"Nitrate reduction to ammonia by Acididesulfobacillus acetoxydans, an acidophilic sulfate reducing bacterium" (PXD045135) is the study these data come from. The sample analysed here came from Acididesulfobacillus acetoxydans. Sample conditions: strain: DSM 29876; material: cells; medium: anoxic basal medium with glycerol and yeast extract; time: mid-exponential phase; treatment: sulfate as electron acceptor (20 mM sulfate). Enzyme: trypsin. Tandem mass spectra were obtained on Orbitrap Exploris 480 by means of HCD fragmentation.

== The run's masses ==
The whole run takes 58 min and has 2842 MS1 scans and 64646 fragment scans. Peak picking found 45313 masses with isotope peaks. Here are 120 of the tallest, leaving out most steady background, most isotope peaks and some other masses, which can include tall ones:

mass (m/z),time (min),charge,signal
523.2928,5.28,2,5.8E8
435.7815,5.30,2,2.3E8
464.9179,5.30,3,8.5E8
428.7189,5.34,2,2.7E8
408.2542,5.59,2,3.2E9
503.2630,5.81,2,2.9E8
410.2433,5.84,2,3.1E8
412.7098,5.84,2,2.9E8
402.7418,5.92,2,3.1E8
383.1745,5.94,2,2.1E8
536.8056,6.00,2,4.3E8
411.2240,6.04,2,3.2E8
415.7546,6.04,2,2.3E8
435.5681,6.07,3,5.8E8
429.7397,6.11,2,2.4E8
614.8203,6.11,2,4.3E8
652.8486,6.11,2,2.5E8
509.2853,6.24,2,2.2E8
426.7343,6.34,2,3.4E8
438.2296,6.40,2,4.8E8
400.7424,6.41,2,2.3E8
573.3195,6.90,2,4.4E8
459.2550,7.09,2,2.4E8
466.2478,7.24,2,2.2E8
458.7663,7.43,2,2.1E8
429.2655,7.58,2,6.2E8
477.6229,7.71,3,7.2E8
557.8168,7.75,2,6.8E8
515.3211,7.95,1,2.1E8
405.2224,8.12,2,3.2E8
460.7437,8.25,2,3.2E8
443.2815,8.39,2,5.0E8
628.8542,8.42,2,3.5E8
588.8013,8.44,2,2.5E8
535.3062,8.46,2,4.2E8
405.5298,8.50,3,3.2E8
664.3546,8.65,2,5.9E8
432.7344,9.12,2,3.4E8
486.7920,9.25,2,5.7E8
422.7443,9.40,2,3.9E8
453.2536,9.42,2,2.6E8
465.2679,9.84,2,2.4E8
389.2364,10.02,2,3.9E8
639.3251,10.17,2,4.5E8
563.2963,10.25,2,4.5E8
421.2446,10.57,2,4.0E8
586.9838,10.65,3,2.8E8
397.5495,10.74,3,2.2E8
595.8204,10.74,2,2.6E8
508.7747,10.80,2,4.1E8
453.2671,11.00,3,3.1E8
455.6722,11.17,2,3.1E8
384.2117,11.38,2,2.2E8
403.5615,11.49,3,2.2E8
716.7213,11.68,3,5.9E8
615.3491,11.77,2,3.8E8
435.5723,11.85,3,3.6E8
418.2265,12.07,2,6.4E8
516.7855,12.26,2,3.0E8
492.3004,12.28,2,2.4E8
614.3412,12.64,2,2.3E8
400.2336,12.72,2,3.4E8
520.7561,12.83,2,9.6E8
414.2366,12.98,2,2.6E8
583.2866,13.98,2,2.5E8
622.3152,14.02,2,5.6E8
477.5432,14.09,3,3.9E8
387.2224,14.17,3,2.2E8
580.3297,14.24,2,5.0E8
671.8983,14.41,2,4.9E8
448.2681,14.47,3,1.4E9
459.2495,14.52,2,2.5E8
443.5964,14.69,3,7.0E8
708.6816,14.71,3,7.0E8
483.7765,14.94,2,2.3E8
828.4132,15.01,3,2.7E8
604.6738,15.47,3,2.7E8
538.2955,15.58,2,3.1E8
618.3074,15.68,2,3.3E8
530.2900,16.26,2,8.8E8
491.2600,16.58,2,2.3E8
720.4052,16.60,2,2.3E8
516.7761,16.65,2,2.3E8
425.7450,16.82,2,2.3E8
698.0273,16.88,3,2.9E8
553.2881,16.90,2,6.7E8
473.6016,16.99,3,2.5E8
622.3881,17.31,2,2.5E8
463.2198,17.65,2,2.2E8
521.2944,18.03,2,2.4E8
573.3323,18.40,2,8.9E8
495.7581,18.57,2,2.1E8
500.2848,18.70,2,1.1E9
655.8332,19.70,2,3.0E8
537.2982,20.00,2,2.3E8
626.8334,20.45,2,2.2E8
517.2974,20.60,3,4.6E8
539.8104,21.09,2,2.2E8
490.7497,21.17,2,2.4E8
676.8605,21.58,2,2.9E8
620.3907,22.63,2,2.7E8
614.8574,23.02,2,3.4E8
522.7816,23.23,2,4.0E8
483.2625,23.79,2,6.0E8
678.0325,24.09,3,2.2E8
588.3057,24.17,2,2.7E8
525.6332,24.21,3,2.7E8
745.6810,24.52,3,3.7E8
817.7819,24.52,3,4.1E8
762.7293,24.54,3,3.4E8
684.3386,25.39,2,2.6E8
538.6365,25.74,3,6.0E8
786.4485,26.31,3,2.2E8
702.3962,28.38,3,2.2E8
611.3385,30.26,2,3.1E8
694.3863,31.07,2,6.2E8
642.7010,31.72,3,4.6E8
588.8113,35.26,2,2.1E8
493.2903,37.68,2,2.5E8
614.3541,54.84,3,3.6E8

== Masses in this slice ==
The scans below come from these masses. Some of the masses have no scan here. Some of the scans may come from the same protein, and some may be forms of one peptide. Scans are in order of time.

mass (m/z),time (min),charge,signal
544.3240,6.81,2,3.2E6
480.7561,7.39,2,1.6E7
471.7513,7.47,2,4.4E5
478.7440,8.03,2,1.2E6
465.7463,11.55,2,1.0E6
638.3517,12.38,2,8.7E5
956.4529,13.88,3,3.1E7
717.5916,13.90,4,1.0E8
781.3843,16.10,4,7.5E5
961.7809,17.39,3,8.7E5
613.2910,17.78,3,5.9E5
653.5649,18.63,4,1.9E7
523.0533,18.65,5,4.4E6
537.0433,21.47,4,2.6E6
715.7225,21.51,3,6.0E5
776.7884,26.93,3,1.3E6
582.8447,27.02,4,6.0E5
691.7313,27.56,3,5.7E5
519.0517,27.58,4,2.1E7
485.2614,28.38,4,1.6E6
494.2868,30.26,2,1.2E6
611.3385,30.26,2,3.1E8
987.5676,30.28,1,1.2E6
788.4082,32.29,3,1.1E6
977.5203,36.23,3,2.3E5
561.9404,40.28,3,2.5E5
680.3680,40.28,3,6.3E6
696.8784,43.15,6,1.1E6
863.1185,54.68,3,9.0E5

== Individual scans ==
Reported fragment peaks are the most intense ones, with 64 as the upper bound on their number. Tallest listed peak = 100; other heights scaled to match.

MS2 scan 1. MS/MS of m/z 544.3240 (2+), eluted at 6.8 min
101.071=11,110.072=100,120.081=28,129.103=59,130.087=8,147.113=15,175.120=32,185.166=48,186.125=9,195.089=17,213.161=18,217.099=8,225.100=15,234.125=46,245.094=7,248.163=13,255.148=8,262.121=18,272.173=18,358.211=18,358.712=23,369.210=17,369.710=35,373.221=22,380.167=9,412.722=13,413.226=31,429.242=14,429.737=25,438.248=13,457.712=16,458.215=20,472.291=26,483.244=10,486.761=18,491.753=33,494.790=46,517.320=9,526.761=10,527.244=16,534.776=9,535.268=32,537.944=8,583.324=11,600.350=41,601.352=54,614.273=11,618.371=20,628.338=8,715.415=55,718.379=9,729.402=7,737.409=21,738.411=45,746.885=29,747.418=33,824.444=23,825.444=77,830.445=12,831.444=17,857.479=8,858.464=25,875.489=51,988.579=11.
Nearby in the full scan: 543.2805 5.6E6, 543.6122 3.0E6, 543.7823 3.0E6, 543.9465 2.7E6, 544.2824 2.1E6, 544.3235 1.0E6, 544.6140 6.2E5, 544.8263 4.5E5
Peaks accounted for:
147.11: y1 +K
248.16: y2 +T
875.49: y7
438.25: y7 2+
988.58: y8 +L
494.79: y8 2+
213.16: b2 +VL
129.10: y1-H2O
130.09: y1-NH3
857.48: y7-H2O
858.46: y7-NH3
429.24: y7-H2O 2+
429.74: y7-NH3 2+
185.17: a2
101.07: immonium Q
Sequence: VLQEKEITK, probability 99%
Probably mixed in: NFSHQVTPR (2+), giving y1 175.12, b2 262.12, y2 272.17, y3 373.22, y4 472.29, y5 600.35, b5 614.27, y6 737.41, y7 824.44

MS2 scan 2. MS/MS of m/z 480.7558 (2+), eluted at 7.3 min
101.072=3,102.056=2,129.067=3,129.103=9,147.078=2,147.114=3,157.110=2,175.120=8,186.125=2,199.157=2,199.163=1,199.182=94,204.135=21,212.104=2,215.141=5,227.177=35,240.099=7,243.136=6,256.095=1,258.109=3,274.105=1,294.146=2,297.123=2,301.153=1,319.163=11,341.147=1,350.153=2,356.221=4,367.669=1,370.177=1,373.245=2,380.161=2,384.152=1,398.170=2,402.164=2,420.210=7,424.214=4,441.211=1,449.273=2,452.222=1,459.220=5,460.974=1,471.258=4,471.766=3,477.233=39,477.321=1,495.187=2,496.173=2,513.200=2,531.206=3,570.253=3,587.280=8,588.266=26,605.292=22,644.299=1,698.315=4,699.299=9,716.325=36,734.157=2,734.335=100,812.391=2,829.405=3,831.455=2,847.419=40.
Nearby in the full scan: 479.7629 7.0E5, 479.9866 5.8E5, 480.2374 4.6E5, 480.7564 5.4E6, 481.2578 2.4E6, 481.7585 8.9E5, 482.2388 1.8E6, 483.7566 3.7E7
Peaks accounted for:
147.11: y1 +K
204.14: y2 +G
319.16: y3 +D
420.21: y4 +T
477.23: y5 +G
605.29: y6 +Q
734.34: y7 +E
367.67: y7 2+
847.42: y8 +L
424.21: y8 2+
227.18: b2 +LL
356.22: b3 +E
129.10: y1-H2O
186.13: y2-H2O
301.15: y3-H2O
459.22: y5-H2O
587.28: y6-H2O
588.27: y6-NH3
294.15: y6-H2O 2+
716.33: y7-H2O
829.41: y8-H2O
199.18: a2
215.14: int(LE-CO)
240.10: int(EQ-H2O)
243.14: int(LE)
256.10: int(GTD-H2O)
258.11: int(EQ)
274.11: int(GTD)
402.16: int(QGTD)
101.07: immonium Q
102.06: immonium E
Sequence: LLEQGTDGK, probability 99%

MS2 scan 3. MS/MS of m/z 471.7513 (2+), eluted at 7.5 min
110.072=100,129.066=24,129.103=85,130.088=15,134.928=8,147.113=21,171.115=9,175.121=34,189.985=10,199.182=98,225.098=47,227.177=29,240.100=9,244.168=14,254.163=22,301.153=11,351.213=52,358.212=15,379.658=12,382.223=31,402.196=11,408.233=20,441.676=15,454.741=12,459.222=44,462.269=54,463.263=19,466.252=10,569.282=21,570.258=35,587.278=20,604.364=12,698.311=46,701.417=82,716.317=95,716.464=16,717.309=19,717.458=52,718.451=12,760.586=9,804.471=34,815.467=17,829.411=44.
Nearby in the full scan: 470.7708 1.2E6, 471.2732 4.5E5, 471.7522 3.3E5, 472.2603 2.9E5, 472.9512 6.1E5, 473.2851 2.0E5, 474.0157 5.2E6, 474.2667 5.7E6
Against scan 2, the neutral mass is about 18.01 Da lighter. The peaks in common include scan 2's b2 and y1. Shifted by that mass: scan 2's y3 to 301.15, y4 to 402.20, y5 to 459.22, y6 to 587.28, y7 to 716.32.
Peaks accounted for:
147.11: y1 +K
301.15: y3 +D(-h2o)G
402.20: y4 +T
459.22: y5 +G
587.28: y6 +Q
716.32: y7 +E
829.41: y8 +L
227.18: b2 +LL
129.10: y1-H2O
130.09: y1-NH3
570.26: y6-NH3
698.31: y7-H2O
199.18: a2
Sequence: LLEQGTD(-h2o)GK, probability 70%; else LLEQGT(-h2o)DGK, probability 20%
The doubt is over which residue is modified.

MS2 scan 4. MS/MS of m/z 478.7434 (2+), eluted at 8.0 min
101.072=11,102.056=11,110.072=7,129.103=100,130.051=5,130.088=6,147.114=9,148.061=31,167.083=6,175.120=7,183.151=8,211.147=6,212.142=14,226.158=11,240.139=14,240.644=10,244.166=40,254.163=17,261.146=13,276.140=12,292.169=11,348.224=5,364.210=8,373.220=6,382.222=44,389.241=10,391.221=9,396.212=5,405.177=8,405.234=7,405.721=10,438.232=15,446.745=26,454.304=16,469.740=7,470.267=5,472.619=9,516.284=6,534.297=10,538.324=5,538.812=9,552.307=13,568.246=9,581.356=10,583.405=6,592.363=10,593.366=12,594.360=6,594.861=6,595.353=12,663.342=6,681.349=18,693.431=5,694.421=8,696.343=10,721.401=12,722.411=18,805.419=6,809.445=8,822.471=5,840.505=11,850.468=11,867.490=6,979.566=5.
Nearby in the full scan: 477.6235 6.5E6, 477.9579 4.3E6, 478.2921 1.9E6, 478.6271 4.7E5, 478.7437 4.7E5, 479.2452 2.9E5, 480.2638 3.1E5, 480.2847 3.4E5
Peaks accounted for:
148.06: y1 +E
261.15: y2 +L
389.24: y3 +K
552.31: y4 +Y
681.35: y5 +E
809.45: y6 +K
276.14: b2 +M(ox)K
568.25: b4 +EY
696.34: b5 +K
130.05: y1-H2O
534.30: y4-H2O
663.34: y5-H2O
212.14: b2-CH4SO
396.21: b6-H2O 2+
446.75: parent-CH4SO 2+
469.74: parent-H2O 2+
102.06: immonium E
Sequence: M(ox)KEYKLE, probability 99%
Probably mixed in: RPQPLEQKPLPK (3+), giving y1 147.11, y2 244.17, b2 254.16, b3 382.22, y4 454.30, b5 592.36, b6 721.40

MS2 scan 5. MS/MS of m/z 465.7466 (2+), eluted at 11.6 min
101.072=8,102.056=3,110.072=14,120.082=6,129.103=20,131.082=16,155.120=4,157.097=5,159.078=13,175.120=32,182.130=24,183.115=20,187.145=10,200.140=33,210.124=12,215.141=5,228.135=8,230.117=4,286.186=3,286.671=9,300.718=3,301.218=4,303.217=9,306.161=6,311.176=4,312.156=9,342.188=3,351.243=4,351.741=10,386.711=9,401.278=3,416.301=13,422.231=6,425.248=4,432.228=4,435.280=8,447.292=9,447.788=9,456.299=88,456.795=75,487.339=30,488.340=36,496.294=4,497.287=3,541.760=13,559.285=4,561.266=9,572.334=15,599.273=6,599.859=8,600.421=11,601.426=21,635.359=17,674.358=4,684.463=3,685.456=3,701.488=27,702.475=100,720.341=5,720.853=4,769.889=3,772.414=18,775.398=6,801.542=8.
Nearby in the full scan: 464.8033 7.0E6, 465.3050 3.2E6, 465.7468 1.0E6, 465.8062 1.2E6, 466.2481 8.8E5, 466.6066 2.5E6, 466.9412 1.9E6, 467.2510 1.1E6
Peaks accounted for:
175.12: y1 +R
435.28: y3 +FL
572.33: y4 +H
286.67: y4 2+
772.41: y6 +AE
386.71: y6 2+
422.23: y7 2+ +A
159.08: b2 +SA
230.12: b3 +A
342.19: y5-H2O 2+
131.08: a2
102.06: immonium E
110.07: immonium H
120.08: immonium F
Sequence: SAAEHFLR, probability 98%

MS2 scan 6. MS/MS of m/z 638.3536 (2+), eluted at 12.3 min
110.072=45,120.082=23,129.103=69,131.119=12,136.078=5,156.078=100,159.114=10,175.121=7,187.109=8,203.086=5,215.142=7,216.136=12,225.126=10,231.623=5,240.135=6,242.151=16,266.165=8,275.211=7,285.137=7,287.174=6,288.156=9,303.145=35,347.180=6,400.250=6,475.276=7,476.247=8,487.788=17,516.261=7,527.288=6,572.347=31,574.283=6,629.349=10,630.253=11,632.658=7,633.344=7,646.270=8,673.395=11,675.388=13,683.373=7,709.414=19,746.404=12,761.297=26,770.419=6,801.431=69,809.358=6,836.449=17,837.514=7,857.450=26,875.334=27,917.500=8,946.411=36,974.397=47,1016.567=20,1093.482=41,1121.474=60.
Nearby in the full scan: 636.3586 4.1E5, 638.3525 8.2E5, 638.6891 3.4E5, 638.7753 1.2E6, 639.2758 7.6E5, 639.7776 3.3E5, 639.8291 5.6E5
Peaks accounted for:
175.12: y1 +R
633.34: y5
801.43: y7 +PA
1016.57: y9 +SK
347.18: b3 +KMS
475.28: b4 +K
629.35: parent-H2O 2+
Sequence: KMSKPAMDVLR, probability 90%

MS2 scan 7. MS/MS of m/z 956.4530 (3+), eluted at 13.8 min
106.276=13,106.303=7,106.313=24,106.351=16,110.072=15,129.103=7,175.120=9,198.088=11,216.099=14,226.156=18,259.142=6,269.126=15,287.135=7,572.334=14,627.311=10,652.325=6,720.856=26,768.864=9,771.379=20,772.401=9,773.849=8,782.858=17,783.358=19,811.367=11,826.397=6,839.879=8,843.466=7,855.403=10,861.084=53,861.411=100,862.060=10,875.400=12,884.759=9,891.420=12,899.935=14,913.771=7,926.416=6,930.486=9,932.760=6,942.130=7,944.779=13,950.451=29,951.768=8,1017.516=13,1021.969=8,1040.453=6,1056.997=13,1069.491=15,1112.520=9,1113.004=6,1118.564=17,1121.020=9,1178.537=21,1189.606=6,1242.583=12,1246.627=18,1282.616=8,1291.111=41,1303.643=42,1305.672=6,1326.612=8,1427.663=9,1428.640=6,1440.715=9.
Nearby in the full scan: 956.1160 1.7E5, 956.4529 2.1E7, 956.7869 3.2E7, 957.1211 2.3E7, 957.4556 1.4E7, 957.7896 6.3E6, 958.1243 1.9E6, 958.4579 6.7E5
Peaks accounted for:
175.12: y1 +R
572.33: y4 +HFL
930.49: y8
1017.52: y9 +S
1118.56: y10 +T
1189.61: y11 +A
1246.63: y12 +G
1303.64: y13 +G
652.33: y13 2+
1440.72: y14 +H
720.86: y14 2+
771.38: y15 2+ +T
899.94: y17 2+ +QE
1057.00: y20 2+ +AQD
1121.02: y21 2+ +Q
1178.54: y22 2+ +D
1242.58: y23 2+ +K
1291.11: y24 2+ +P
884.76: y25 3+ +A
913.77: y26 3+ +S
216.10: b3 +AGS
287.14: b4 +A
627.31: b7 +PKD
826.40: b9 +QA
1069.49: b11 +QD
1326.61: b13 +QE
1427.66: b14 +T
782.86: b15 2+ +H
811.37: b16 2+ +G
839.88: b17 2+ +G
875.40: b18 2+ +A
891.42: y17-NH3 2+
1112.52: y21-NH3 2+
1282.62: y24-NH3 2+
198.09: b3-H2O
269.13: b4-H2O
773.85: b15-H2O 2+
259.14: a4
950.45: parent-H2O 3+
226.16: int(PK)
110.07: immonium H
783.36: b15 2+ 13C
Sequence: AGSAPKDQAQDQETHGGATSSAAEHFLR, probability 99%

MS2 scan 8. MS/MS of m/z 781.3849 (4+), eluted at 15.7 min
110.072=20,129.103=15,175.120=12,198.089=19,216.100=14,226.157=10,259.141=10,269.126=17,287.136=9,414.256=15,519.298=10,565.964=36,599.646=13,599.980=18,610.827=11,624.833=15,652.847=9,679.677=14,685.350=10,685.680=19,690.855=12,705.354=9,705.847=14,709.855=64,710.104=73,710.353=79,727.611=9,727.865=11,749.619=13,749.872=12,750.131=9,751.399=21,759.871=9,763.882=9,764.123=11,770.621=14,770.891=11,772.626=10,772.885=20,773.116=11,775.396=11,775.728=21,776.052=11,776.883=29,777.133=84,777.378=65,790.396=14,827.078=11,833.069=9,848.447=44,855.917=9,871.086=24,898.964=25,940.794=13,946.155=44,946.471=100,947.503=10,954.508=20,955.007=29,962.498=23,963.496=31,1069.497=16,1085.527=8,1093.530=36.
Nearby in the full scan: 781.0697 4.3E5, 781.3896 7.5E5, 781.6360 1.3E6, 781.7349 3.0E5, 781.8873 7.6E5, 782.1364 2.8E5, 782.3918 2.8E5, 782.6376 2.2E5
Compared with scan 7, this peptide measures about 255.17 Da heavier. The peaks in common include that scan's b3, b4, b11 and y1. Shifted by that mass, divided by the ion's charge: that scan's y14 2+ to 848.45 (y16 2+ here), y15 2+ to 898.96 (y17 2+ here).
Peaks accounted for:
175.12: y1 +R
414.26: y6 2+
751.40: y14 2+
848.45: y16 2+ +HG
565.96: y16 3+
898.96: y17 2+ +T
599.65: y17 3+
963.50: y18 2+ +E
685.35: y19 3+ +Q
871.09: y24 3+
727.61: y27 4+ +APK
216.10: b3 +AGS
287.14: b4 +A
1069.50: b11
198.09: b3-H2O
269.13: b4-H2O
259.14: a4
776.88: parent-H2O 4+
777.13: parent-NH3 4+
110.07: immonium H
599.98: y17 3+ 13C
685.68: y19 3+ 13C
727.87: y27 4+ 13C
777.38: parent-NH3 4+ 13C
Sequence: AGSAPKDQAQDQETHGGATSSAAEHFLRVR, probability 90%

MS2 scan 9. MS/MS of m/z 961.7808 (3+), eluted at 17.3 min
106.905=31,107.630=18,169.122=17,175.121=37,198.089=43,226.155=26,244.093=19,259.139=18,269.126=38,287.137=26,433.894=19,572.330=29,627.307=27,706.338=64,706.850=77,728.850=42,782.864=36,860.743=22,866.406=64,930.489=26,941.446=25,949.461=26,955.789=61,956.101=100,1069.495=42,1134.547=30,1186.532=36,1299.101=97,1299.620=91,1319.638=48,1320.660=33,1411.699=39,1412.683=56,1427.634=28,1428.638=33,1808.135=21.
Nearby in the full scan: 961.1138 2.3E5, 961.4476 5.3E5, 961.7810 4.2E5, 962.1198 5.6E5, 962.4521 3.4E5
Peaks accounted for: no ion series assigned
Sequence: unidentified

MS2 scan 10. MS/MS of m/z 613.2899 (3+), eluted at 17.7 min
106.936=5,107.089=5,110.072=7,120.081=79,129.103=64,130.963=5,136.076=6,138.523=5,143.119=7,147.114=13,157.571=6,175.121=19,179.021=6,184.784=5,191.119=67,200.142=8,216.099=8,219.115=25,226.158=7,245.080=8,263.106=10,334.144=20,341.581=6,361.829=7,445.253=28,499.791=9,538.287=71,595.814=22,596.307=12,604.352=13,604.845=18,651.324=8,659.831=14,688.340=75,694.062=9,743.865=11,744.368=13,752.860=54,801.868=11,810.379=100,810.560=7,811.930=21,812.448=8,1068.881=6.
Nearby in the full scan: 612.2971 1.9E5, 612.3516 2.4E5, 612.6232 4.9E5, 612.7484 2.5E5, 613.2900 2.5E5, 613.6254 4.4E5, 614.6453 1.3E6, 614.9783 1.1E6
Peaks accounted for:
175.12: y1 +R
445.25: y7 2+
538.29: y9 2+ +GE
659.83: y11 2+ +QD
688.34: y12 2+ +G
752.86: y13 2+ +E
810.38: y14 2+ +D
219.12: b2 +AF
334.14: b3 +D
651.32: y11-NH3 2+
743.87: y13-H2O 2+
801.87: y14-NH3 2+
191.12: a2
245.08: int(DE)
263.11: int(FD)
120.08: immonium F
136.08: immonium Y
744.37: y13-H2O 2+ 13C
Sequence: AFDEGQDGEPYLGQRR, probability 90%

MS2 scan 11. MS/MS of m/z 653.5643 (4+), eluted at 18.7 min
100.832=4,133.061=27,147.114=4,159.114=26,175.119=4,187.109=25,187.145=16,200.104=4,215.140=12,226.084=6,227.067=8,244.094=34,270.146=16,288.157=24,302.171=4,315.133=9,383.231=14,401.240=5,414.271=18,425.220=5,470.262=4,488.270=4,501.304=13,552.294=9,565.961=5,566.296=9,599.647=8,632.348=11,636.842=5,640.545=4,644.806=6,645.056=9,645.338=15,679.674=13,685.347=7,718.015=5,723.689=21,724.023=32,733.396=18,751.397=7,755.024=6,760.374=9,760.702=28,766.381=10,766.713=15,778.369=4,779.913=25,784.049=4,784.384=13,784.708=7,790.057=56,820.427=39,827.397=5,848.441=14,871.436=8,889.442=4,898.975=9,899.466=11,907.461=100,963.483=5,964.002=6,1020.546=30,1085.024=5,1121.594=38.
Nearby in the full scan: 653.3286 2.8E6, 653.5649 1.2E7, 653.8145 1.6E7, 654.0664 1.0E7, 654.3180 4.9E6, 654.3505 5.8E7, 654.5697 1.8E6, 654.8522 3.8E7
Relative to scan 8, the neutral mass is about 511.28 Da lighter. Shared peaks include scan 8's y1, y14 2+, y16 2+, y16 3+, y17 2+, y17 3+, y18 2+ and y19 3+.
Peaks accounted for:
175.12: y1 +R
636.84: y11 2+
751.40: y14 2+ +GAT
779.91: y15 2+ +G
848.44: y16 2+ +H
565.96: y16 3+
898.98: y17 2+ +T
599.65: y17 3+
963.48: y18 2+ +E
685.35: y19 3+ +Q
1085.02: y20 2+ +D
723.69: y20 3+
766.38: y21 3+ +Q
790.06: y22 3+ +A
244.09: b2 +DQ
315.13: b3 +A
470.26: y7-NH3 2+
226.08: b2-H2O
227.07: b2-NH3
566.30: y16 3+ 13C
724.02: y20 3+ 13C
766.71: y21 3+ 13C
Sequence: DQAQDQETHGGATSSAAEHFLRVR, probability 90%
Probably mixed in: SVTLSSTMSPAVK (2+), giving y1 147.11, b2 187.11, b3 288.16, b4 401.24, y4 414.27, b5 488.27, y5 501.30, y6 632.35, y7 733.40, y8 820.43, y9 907.46, y10 1020.55, y11 1121.59

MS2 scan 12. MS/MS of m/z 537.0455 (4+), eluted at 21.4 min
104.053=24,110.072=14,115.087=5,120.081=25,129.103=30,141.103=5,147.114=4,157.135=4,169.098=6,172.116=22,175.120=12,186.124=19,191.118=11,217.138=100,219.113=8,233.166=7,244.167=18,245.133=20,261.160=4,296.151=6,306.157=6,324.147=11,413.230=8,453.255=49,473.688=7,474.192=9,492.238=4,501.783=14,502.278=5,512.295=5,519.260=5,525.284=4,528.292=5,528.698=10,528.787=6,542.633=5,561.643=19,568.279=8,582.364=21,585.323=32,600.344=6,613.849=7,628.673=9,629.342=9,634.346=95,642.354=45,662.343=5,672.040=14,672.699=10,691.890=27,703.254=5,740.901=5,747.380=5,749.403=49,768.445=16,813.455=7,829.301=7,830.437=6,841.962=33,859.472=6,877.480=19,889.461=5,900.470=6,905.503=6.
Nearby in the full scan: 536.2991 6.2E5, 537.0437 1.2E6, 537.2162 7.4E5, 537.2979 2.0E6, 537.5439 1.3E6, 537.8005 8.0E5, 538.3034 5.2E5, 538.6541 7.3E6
Peaks accounted for:
175.12: y1 +R
413.23: y3 +TH
512.30: y4 +V
900.47: y7 +PYQ
528.79: y8 2+ +R
613.85: y10 2+ +GL
642.35: y11 2+ +G
691.89: y12 2+ +V
749.40: y13 2+ +D
813.46: y14 2+ +K
542.63: y14 3+
841.96: y15 2+ +G
561.64: y15 3+
877.48: y16 2+ +A
634.35: y17 3+ +F
672.04: y18 3+ +I
245.13: b2 +MI
217.14: a2
186.12: int(GK)
191.12: int(FA-CO)
219.11: int(FA)
233.17: int(IF-CO)
261.16: int(IF)
104.05: immonium M
110.07: immonium H
120.08: immonium F
Sequence: MIFAGKDVGGLRPYQVTHR, probability 99%
Probably mixed in: APHWPQLPK (2+), giving y1 147.11, b2 169.10, y2 244.17, b3 306.16, b4 492.24, y5 582.36, y6 768.45, b7 830.44, y7 905.50

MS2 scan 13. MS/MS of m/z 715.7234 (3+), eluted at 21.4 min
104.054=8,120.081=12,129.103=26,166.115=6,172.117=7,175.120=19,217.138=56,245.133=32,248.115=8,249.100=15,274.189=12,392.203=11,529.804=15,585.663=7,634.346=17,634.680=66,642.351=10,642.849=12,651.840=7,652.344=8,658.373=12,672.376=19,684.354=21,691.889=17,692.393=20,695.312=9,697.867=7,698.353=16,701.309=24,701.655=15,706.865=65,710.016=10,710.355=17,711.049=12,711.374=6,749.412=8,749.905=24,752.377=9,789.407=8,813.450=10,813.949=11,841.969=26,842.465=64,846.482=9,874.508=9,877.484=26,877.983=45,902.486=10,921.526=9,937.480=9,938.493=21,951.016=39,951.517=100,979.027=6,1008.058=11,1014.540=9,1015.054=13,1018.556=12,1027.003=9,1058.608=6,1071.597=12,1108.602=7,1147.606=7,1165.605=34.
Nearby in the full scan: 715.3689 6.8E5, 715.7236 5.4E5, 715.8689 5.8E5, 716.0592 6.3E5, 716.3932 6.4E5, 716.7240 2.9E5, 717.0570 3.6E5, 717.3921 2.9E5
Same neutral mass as scan 12, in a different charge state and at about the same time. The peaks in common include scan 12's y1, y11 2+, y12 2+, y13 2+, y14 2+, y15 2+, y16 2+ and y17 3+.
Peaks accounted for:
175.12: y1 +R
642.35: y11 2+
691.89: y12 2+ +V
749.41: y13 2+ +D
813.45: y14 2+ +K
841.97: y15 2+ +G
877.48: y16 2+ +A
951.02: y17 2+ +F
634.35: y17 3+
245.13: b2 +MI
392.20: b3 +F
217.14: a2
104.05: immonium M
120.08: immonium F
642.85: y11 2+ 13C
692.39: y12 2+ 13C
813.95: y14 2+ 13C
877.98: y16 2+ 13C
Sequence: MIFAGKDVGGLRPYQVTHR, probability 90%
Probably mixed in: VTKEETTIVEGSGQTAEIKK (3+), giving b7 789.41, y8 874.51, b8 902.49, y10 1018.56, y11 1147.61

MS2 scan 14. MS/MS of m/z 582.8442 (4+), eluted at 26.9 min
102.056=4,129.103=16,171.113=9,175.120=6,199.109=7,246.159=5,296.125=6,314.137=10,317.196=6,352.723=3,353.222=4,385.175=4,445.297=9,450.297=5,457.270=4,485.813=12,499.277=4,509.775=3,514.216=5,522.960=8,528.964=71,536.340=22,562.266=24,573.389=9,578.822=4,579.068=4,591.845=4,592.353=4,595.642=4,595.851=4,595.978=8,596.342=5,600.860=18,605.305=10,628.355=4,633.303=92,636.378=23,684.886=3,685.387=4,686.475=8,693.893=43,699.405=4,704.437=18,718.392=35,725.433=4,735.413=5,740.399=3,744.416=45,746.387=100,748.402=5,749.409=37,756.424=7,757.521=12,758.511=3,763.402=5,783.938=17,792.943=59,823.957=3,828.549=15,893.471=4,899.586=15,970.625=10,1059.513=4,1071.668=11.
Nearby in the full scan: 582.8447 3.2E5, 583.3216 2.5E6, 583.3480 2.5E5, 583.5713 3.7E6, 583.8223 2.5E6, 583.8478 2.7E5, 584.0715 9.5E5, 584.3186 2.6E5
Peaks accounted for:
704.44: y6
352.72: y6 2+
756.42: b7
699.41: b13 2+
129.10: y1-H2O
Sequence: VRVTGDKSNKVNVNIPFSLIK, probability 60%
Probably mixed in: RFEEALPTDAETAAAALKKAAR (4+), giving y1 175.12, y3 317.20, b4 562.27, b5 633.30, b6 746.39, b9 1059.51, y11 1071.67

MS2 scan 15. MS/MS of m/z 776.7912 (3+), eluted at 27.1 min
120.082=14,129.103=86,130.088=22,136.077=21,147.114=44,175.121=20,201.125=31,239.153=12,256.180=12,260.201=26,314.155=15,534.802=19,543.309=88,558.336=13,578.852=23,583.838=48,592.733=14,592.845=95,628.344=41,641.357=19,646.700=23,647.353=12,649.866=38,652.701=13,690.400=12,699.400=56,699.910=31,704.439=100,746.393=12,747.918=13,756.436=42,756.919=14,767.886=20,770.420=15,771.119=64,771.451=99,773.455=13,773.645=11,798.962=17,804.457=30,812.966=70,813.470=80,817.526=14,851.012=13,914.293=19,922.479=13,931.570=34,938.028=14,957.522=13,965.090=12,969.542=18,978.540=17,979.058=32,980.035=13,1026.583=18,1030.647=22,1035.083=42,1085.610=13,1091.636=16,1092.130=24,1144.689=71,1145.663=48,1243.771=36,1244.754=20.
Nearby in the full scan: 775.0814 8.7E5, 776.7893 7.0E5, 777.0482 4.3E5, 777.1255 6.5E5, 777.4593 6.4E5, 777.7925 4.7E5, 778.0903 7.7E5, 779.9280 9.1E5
Peaks accounted for:
147.11: y1 +K
260.20: y2 +I
704.44: y6
817.53: y7 +I
931.57: y8 +N
1030.65: y9 +V
1144.69: y10 +N
1243.77: y11 +V
851.01: y15 2+
256.18: b2 +VR
628.34: b6
756.44: b7 +K
957.52: b9 +SN
1085.61: b10 +K
543.31: b10 2+
592.85: b11 2+ +V
649.87: b12 2+ +N
699.40: b13 2+ +V
812.97: b15 2+ +NI
978.54: b18 2+ +PFS
1035.08: b19 2+ +L
1091.64: b20 2+ +I
129.10: y1-H2O
130.09: y1-NH3
979.06: y18-NH3 2+
239.15: b2-NH3
534.80: b10-NH3 2+
583.84: b11-H2O 2+
641.36: b12-NH3 2+
690.40: b13-H2O 2+
747.92: b14-NH3 2+
804.46: b15-NH3 2+
969.54: b18-H2O 2+
1026.58: b19-NH3 2+
771.12: parent-NH3 3+
201.13: int(VT)
558.34: int(PFSLI)
120.08: immonium F
771.45: parent-NH3 3+ 13C
813.47: b15 2+ 13C
1092.13: b20 2+ 13C
Sequence: VRVTGDKSNKVNVNIPFSLIK, probability 99%

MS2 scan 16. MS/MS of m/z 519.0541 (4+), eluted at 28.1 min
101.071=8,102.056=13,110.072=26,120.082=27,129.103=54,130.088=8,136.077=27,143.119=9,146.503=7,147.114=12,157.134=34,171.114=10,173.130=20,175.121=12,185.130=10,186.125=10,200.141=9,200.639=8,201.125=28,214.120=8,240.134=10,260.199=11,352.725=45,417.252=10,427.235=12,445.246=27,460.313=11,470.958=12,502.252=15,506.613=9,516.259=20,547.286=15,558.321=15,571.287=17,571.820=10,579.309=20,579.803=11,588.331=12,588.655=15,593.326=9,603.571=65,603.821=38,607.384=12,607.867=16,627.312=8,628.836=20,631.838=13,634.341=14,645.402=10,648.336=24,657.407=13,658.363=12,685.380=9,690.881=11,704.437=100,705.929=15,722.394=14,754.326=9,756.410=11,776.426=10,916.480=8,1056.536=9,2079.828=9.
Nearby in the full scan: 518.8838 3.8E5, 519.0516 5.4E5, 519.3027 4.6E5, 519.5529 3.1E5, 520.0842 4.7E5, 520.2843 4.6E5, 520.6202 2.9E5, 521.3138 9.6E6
Relative to scan 15, this peptide measures about 255.16 Da lighter. Shared peaks include scan 15's y1, y2 and y6. Shifted by that mass, divided by the ion's charge: that scan's b13 2+ to 571.82 (b11 2+ here), b15 2+ to 685.38 (b13 2+ here).
Peaks accounted for:
147.11: y1 +K
260.20: y2 +I
460.31: y4 +SL
607.38: y5 +F
704.44: y6 +P
352.73: y6 2+
201.13: b2 +VT
571.82: b11 2+
628.84: b12 2+ +N
685.38: b13 2+ +I
129.10: y1-H2O
130.09: y1-NH3
240.13: b3-H2O
173.13: a2
427.24: int(VNVN)
445.25: int(IPFS)
120.08: immonium F
Sequence: VTGDKSNKVNVNIPFSLIK, probability 90%

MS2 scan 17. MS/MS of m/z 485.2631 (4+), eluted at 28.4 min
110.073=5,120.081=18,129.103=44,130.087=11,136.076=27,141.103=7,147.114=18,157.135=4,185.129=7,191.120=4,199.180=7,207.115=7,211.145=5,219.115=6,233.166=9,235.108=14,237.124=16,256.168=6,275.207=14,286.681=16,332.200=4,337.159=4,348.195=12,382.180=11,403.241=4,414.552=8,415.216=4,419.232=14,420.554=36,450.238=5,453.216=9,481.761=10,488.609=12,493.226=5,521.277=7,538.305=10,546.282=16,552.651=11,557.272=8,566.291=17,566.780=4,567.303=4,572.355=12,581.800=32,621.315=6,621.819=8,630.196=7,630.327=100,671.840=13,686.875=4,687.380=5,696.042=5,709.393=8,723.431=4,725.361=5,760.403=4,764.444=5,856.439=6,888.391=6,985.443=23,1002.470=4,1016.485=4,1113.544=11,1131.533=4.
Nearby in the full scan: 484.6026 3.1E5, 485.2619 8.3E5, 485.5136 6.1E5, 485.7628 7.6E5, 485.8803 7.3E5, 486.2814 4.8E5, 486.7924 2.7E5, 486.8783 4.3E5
Peaks accounted for:
147.11: y1 +K
275.21: y2 +K
481.76: y8 2+
546.28: y9 2+ +E
581.80: y10 2+ +A
630.33: y11 2+ +P
420.55: y11 3+
686.88: y12 2+ +I
760.40: y13 2+ +F
235.11: b2 +YA
348.20: b3 +L
419.23: b4 +A
129.10: y1-H2O
130.09: y1-NH3
621.32: y11-H2O 2+
621.82: y11-NH3 2+
207.12: a2
157.14: int(AL-CO)
185.13: int(AL)
191.12: int(AF-CO)
211.15: int(IP)
219.12: int(AF)
256.17: int(ALA)
332.20: int(LAF)
120.08: immonium F
136.08: immonium Y
687.38: y12 2+ 13C
Sequence: YALAFIPAEARAEMEKK, probability 99%

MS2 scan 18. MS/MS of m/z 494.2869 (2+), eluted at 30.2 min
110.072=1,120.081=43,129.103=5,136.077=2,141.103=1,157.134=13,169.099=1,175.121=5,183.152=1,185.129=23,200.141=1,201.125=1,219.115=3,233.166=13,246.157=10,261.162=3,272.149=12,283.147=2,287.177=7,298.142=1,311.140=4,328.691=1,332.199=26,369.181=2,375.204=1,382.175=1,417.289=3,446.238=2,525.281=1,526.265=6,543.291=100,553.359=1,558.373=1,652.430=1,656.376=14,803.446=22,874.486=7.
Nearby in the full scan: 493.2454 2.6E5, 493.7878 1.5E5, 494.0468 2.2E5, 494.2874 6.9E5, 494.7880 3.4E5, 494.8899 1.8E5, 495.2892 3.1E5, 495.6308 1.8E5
Peaks accounted for:
175.12: y1 +R
246.16: y2 +A
375.20: y3 +E
446.24: y4 +A
543.29: y5 +P
272.15: y5 2+
656.38: y6 +I
328.69: y6 2+
803.45: y7 +F
874.49: y8 +A
185.13: b2 +LA
332.20: b3 +F
525.28: y5-H2O
526.27: y5-NH3
157.13: a2
141.10: int(PA-CO)
169.10: int(PA)
219.12: int(AF)
233.17: int(FI-CO)
261.16: int(FI)
298.14: int(PAE)
369.18: int(PAEA)
120.08: immonium F
Sequence: LAFIPAEAR, probability 99%

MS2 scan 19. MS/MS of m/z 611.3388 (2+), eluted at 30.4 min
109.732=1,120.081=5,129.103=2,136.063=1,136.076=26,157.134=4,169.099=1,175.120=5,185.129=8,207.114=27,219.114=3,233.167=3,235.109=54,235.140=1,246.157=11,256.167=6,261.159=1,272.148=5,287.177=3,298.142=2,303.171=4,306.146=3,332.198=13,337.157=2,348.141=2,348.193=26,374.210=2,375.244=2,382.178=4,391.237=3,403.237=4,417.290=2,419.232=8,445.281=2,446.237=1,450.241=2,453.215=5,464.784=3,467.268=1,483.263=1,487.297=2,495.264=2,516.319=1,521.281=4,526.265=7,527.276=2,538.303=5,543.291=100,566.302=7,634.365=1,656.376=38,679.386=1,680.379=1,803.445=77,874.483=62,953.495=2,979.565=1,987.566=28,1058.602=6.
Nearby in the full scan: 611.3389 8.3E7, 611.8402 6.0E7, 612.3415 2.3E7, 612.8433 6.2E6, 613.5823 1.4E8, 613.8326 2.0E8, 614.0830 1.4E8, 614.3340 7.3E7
Against scan 18, this peptide measures about 234.10 Da heavier. The two peak together, so the shorter may have broken off the longer in the ion source. The peaks in common include that scan's y1, y2, y4, y5, y5 2+, y6, y7 and y8. Shifted by that mass: scan 18's b2 to 419.23 (b4 here), b3 to 566.30 (b5 here).
Peaks accounted for:
175.12: y1 +R
246.16: y2 +A
446.24: y4 +AE
543.29: y5 +P
272.15: y5 2+
656.38: y6 +I
803.45: y7 +F
874.48: y8 +A
987.57: y9 +L
1058.60: y10 +A
235.11: b2 +YA
348.19: b3 +L
419.23: b4 +A
566.30: b5 +F
679.39: b6 +I
526.27: y5-NH3
207.11: a2
391.24: a4
538.30: a5
157.13: int(AL-CO)
169.10: int(PA)
185.13: int(AL)
219.11: int(AF)
233.17: int(FI-CO)
256.17: int(ALA)
261.16: int(FI)
298.14: int(PAE)
332.20: int(LAF)
403.24: int(ALAF)
445.28: int(LAFI)
120.08: immonium F
136.08: immonium Y
Sequence: YALAFIPAEAR, probability 99%

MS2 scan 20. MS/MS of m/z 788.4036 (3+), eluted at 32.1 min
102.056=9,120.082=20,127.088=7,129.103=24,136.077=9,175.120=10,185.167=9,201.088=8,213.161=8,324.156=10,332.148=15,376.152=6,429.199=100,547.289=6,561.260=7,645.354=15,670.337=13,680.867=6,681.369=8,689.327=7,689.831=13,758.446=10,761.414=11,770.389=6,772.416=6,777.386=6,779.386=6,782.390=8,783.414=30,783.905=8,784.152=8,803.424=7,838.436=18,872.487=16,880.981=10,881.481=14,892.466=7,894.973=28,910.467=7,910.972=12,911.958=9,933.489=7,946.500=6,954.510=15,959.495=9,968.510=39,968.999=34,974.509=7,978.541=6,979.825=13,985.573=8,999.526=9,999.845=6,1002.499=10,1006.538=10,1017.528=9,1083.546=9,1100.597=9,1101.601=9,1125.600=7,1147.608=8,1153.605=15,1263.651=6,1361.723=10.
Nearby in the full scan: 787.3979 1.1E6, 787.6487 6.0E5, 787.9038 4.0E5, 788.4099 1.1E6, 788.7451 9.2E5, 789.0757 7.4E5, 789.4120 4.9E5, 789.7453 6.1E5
Peaks accounted for:
175.12: y1 +R
645.35: y5
758.45: y6 +I
872.49: y7 +N
985.57: y8 +I
1100.60: y9 +D
1263.65: y10 +Y
680.87: y11 2+ +P
201.09: b2 +AE
1002.50: b9
689.33: b12 2+ +PYD
974.51: a9
782.39: parent-NH3 3+
102.06: immonium E
136.08: immonium Y
681.37: y11 2+ 13C
689.83: b12 2+ 13C
1101.60: y9 13C
Sequence: AEMEKKGLDPYDINIEELVR with an M+1 precursor, probability 90%

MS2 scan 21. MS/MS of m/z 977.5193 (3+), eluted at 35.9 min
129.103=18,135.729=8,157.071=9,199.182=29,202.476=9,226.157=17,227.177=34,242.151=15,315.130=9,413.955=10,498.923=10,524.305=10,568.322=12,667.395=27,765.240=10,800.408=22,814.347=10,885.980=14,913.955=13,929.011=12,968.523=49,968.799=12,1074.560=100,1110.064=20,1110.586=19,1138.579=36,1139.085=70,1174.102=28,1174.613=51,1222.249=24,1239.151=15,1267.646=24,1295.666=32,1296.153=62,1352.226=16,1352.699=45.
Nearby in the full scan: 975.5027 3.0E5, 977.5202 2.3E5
Peaks accounted for: no ion series assigned
Sequence: unidentified

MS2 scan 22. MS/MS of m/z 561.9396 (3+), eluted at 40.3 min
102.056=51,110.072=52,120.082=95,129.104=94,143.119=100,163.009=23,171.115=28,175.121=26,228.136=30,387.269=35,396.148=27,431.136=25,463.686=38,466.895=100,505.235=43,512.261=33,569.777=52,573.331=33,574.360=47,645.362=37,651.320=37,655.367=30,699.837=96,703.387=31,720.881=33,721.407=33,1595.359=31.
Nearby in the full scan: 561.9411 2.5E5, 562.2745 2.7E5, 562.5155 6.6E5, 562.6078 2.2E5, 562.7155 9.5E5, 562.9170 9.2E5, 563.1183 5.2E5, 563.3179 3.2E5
Peaks accounted for:
175.12: y1 +R
387.27: y3 +LV
645.36: y5 +EE
569.78: y9 2+
651.32: y10 2+ +Y
699.84: y11 2+ +P
466.90: y11 3+
171.12: b2 +GL
143.12: a2
102.06: immonium E
Sequence: GLDPYDINIEELVR + a potassium ion in place of a proton (+37.956 Da) (site open), probability 90%

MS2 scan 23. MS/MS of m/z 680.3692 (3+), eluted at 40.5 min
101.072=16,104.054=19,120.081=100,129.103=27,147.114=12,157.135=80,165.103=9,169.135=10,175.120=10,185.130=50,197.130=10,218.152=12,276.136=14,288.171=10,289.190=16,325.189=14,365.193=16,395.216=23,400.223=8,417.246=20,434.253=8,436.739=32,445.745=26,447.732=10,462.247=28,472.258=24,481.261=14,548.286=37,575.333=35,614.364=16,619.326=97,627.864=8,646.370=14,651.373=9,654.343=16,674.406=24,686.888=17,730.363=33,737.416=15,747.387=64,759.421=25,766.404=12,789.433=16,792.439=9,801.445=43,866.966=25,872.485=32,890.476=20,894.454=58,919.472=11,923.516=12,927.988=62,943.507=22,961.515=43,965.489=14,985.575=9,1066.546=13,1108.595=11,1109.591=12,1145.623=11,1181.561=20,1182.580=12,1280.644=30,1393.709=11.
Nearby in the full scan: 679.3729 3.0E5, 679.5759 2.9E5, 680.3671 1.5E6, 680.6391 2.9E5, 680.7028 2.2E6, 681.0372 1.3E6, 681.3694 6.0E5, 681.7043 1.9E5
Peaks accounted for:
147.11: y1 +K
218.15: y2 +A
289.19: y3 +A
417.25: y4 +Q
548.29: y5 +M
619.33: y6 +A
747.39: y7 +Q
894.45: y8 +F
447.73: y8 2+
965.49: y9 +A
1066.55: y10 +T
1181.56: y11 +D
1280.64: y12 +V
1393.71: y13 +I
927.99: y17 2+
185.13: b2 +IA
646.37: b6
1145.62: b11
129.10: y1-H2O
400.22: y4-NH3
730.36: y7-NH3
919.47: y17-NH3 2+
866.97: b16-H2O 2+
157.14: a2
169.14: int(PV-CO)
197.13: int(PV)
276.14: int(FQ)
325.19: int(PVQ)
365.19: int(VQH)
462.25: int(PVQH)
575.33: int(PVQHI)
674.41: int(PVQHIV)
101.07: immonium Q
104.05: immonium M
120.08: immonium F
Sequence: IAPVQHIVDTAFQAMQAAK, probability 99%

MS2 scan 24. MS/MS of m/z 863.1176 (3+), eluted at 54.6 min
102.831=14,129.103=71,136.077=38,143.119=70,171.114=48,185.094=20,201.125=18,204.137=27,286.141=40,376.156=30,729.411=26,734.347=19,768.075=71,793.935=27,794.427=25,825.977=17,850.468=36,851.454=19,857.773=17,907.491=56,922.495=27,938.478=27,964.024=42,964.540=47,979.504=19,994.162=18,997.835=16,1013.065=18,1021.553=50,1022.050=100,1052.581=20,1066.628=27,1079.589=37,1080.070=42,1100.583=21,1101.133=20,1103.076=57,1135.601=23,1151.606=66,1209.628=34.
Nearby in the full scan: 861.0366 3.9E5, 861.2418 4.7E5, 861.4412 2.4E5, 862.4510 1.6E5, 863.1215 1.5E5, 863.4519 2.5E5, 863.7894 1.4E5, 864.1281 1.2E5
Relative to scan 22, this peptide measures about 903.53 Da heavier. The peaks in common include that scan's b2. Moved by the same mass, divided by the ion's charge: scan 22's y9 2+ to 1021.55 (y18 2+ here), y10 2+ to 1103.08 (y19 2+ here), y11 2+ to 1151.61 (y20 2+ here), y11 3+ to 768.08 (y20 3+ here).
Peaks accounted for:
204.14: y2 +GK
734.35: y7
729.41: y13 2+
793.94: y14 2+ +E
850.47: y15 2+ +I
907.49: y16 2+ +N
964.02: y17 2+ +I
1021.55: y18 2+ +D
1103.08: y19 2+ +Y
1151.61: y20 2+ +P
768.08: y20 3+
171.11: b2 +GL
286.14: b3 +D
129.10: y1-H2O
143.12: a2
136.08: immonium Y
1022.05: y18 2+ 13C
Sequence: GLDPYDINIEELVRLLEQGTDGK, probability 90%

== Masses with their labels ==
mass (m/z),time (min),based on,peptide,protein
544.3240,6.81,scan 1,VLQEKEITK,RNA polymerase sigma factor 54 interaction domain protein (A0A8S0X6T4)
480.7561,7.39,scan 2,LLEQGTDGK,YvlB/LiaX N-terminal domain-containing protein (A0A8S0WLK9)
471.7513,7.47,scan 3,LLEQGTD(-h2o)GK (site uncertain),YvlB/LiaX N-terminal domain-containing protein (A0A8S0WLK9)
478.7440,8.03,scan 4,M(ox)KEYKLE,RNA polymerase sigma factor 54 interaction domain protein (A0A8S0X6T4)
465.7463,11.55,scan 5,SAAEHFLR,YvlB/LiaX N-terminal domain-containing protein (A0A8S0WLK9)
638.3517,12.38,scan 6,KMSKPAMDVLR,RNA polymerase sigma factor 54 interaction domain protein (A0A8S0X6T4)
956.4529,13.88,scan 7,AGSAPKDQAQDQETHGGATSSAAEHFLR,YvlB/LiaX N-terminal domain-containing protein (A0A8S0WLK9)
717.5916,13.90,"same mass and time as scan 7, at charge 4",AGSAPKDQAQDQETHGGATSSAAEHFLR,YvlB/LiaX N-terminal domain-containing protein (A0A8S0WLK9)
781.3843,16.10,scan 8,AGSAPKDQAQDQETHGGATSSAAEHFLRVR,YvlB/LiaX N-terminal domain-containing protein (A0A8S0WLK9)
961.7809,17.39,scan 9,unlabelled,-
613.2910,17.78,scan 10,AFDEGQDGEPYLGQRR,YvlB/LiaX N-terminal domain-containing protein (A0A8S0WLK9)
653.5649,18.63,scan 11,DQAQDQETHGGATSSAAEHFLRVR,YvlB/LiaX N-terminal domain-containing protein (A0A8S0WLK9)
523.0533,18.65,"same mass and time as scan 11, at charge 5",DQAQDQETHGGATSSAAEHFLRVR,YvlB/LiaX N-terminal domain-containing protein (A0A8S0WLK9)
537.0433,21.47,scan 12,MIFAGKDVGGLRPYQVTHR,ABC transporter (A0A8S0VVM5)
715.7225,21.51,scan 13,MIFAGKDVGGLRPYQVTHR,ABC transporter (A0A8S0VVM5)
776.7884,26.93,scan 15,VRVTGDKSNKVNVNIPFSLIK,YvlB/LiaX N-terminal domain-containing protein (A0A8S0WLK9)
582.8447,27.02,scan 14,VRVTGDKSNKVNVNIPFSLIK (uncertain),"YvlB/LiaX N-terminal domain-containing protein (A0A8S0WLK9), if the peptide is right"
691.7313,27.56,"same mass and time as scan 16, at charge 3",VTGDKSNKVNVNIPFSLIK,YvlB/LiaX N-terminal domain-containing protein (A0A8S0WLK9)
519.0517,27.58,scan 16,VTGDKSNKVNVNIPFSLIK,YvlB/LiaX N-terminal domain-containing protein (A0A8S0WLK9)
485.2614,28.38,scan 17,YALAFIPAEARAEMEKK,YvlB/LiaX N-terminal domain-containing protein (A0A8S0WLK9)
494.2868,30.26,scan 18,LAFIPAEAR,YvlB/LiaX N-terminal domain-containing protein (A0A8S0WLK9)
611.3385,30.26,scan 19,YALAFIPAEAR,YvlB/LiaX N-terminal domain-containing protein (A0A8S0WLK9)
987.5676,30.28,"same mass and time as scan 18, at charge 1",LAFIPAEAR,YvlB/LiaX N-terminal domain-containing protein (A0A8S0WLK9)
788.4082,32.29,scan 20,AEMEKKGLDPYDINIEELVR with an M+1 precursor,YvlB/LiaX N-terminal domain-containing protein (A0A8S0WLK9)
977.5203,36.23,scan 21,unlabelled,-
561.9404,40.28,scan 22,"GLDPYDINIEELVR plus a potassium ion in place of a proton (+37.956 Da), site not determined",YvlB/LiaX N-terminal domain-containing protein (A0A8S0WLK9)
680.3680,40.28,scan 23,IAPVQHIVDTAFQAMQAAK,pepT
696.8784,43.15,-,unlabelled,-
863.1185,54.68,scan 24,GLDPYDINIEELVRLLEQGTDGK,YvlB/LiaX N-terminal domain-containing protein (A0A8S0WLK9)

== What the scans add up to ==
- Scans 1, 4 and 6: 3 peptides of RNA polymerase sigma factor 54 interaction domain protein (DEACI_0791, A0A8S0X6T4). These scans cover residues 269-277, 352-362 and 455-461 of its 461 residues.
- Scans 2, 3, 5, 7, 8, 10, 11, 15, 16, 17, 18, 19, 20, 22 and 24: 14 peptides of YvlB/LiaX N-terminal domain-containing protein (DEACI_0703, A0A8S0WLK9). These scans cover residues 30-94 and 102-141 of its 162 residues. Scan 14 may belong here too.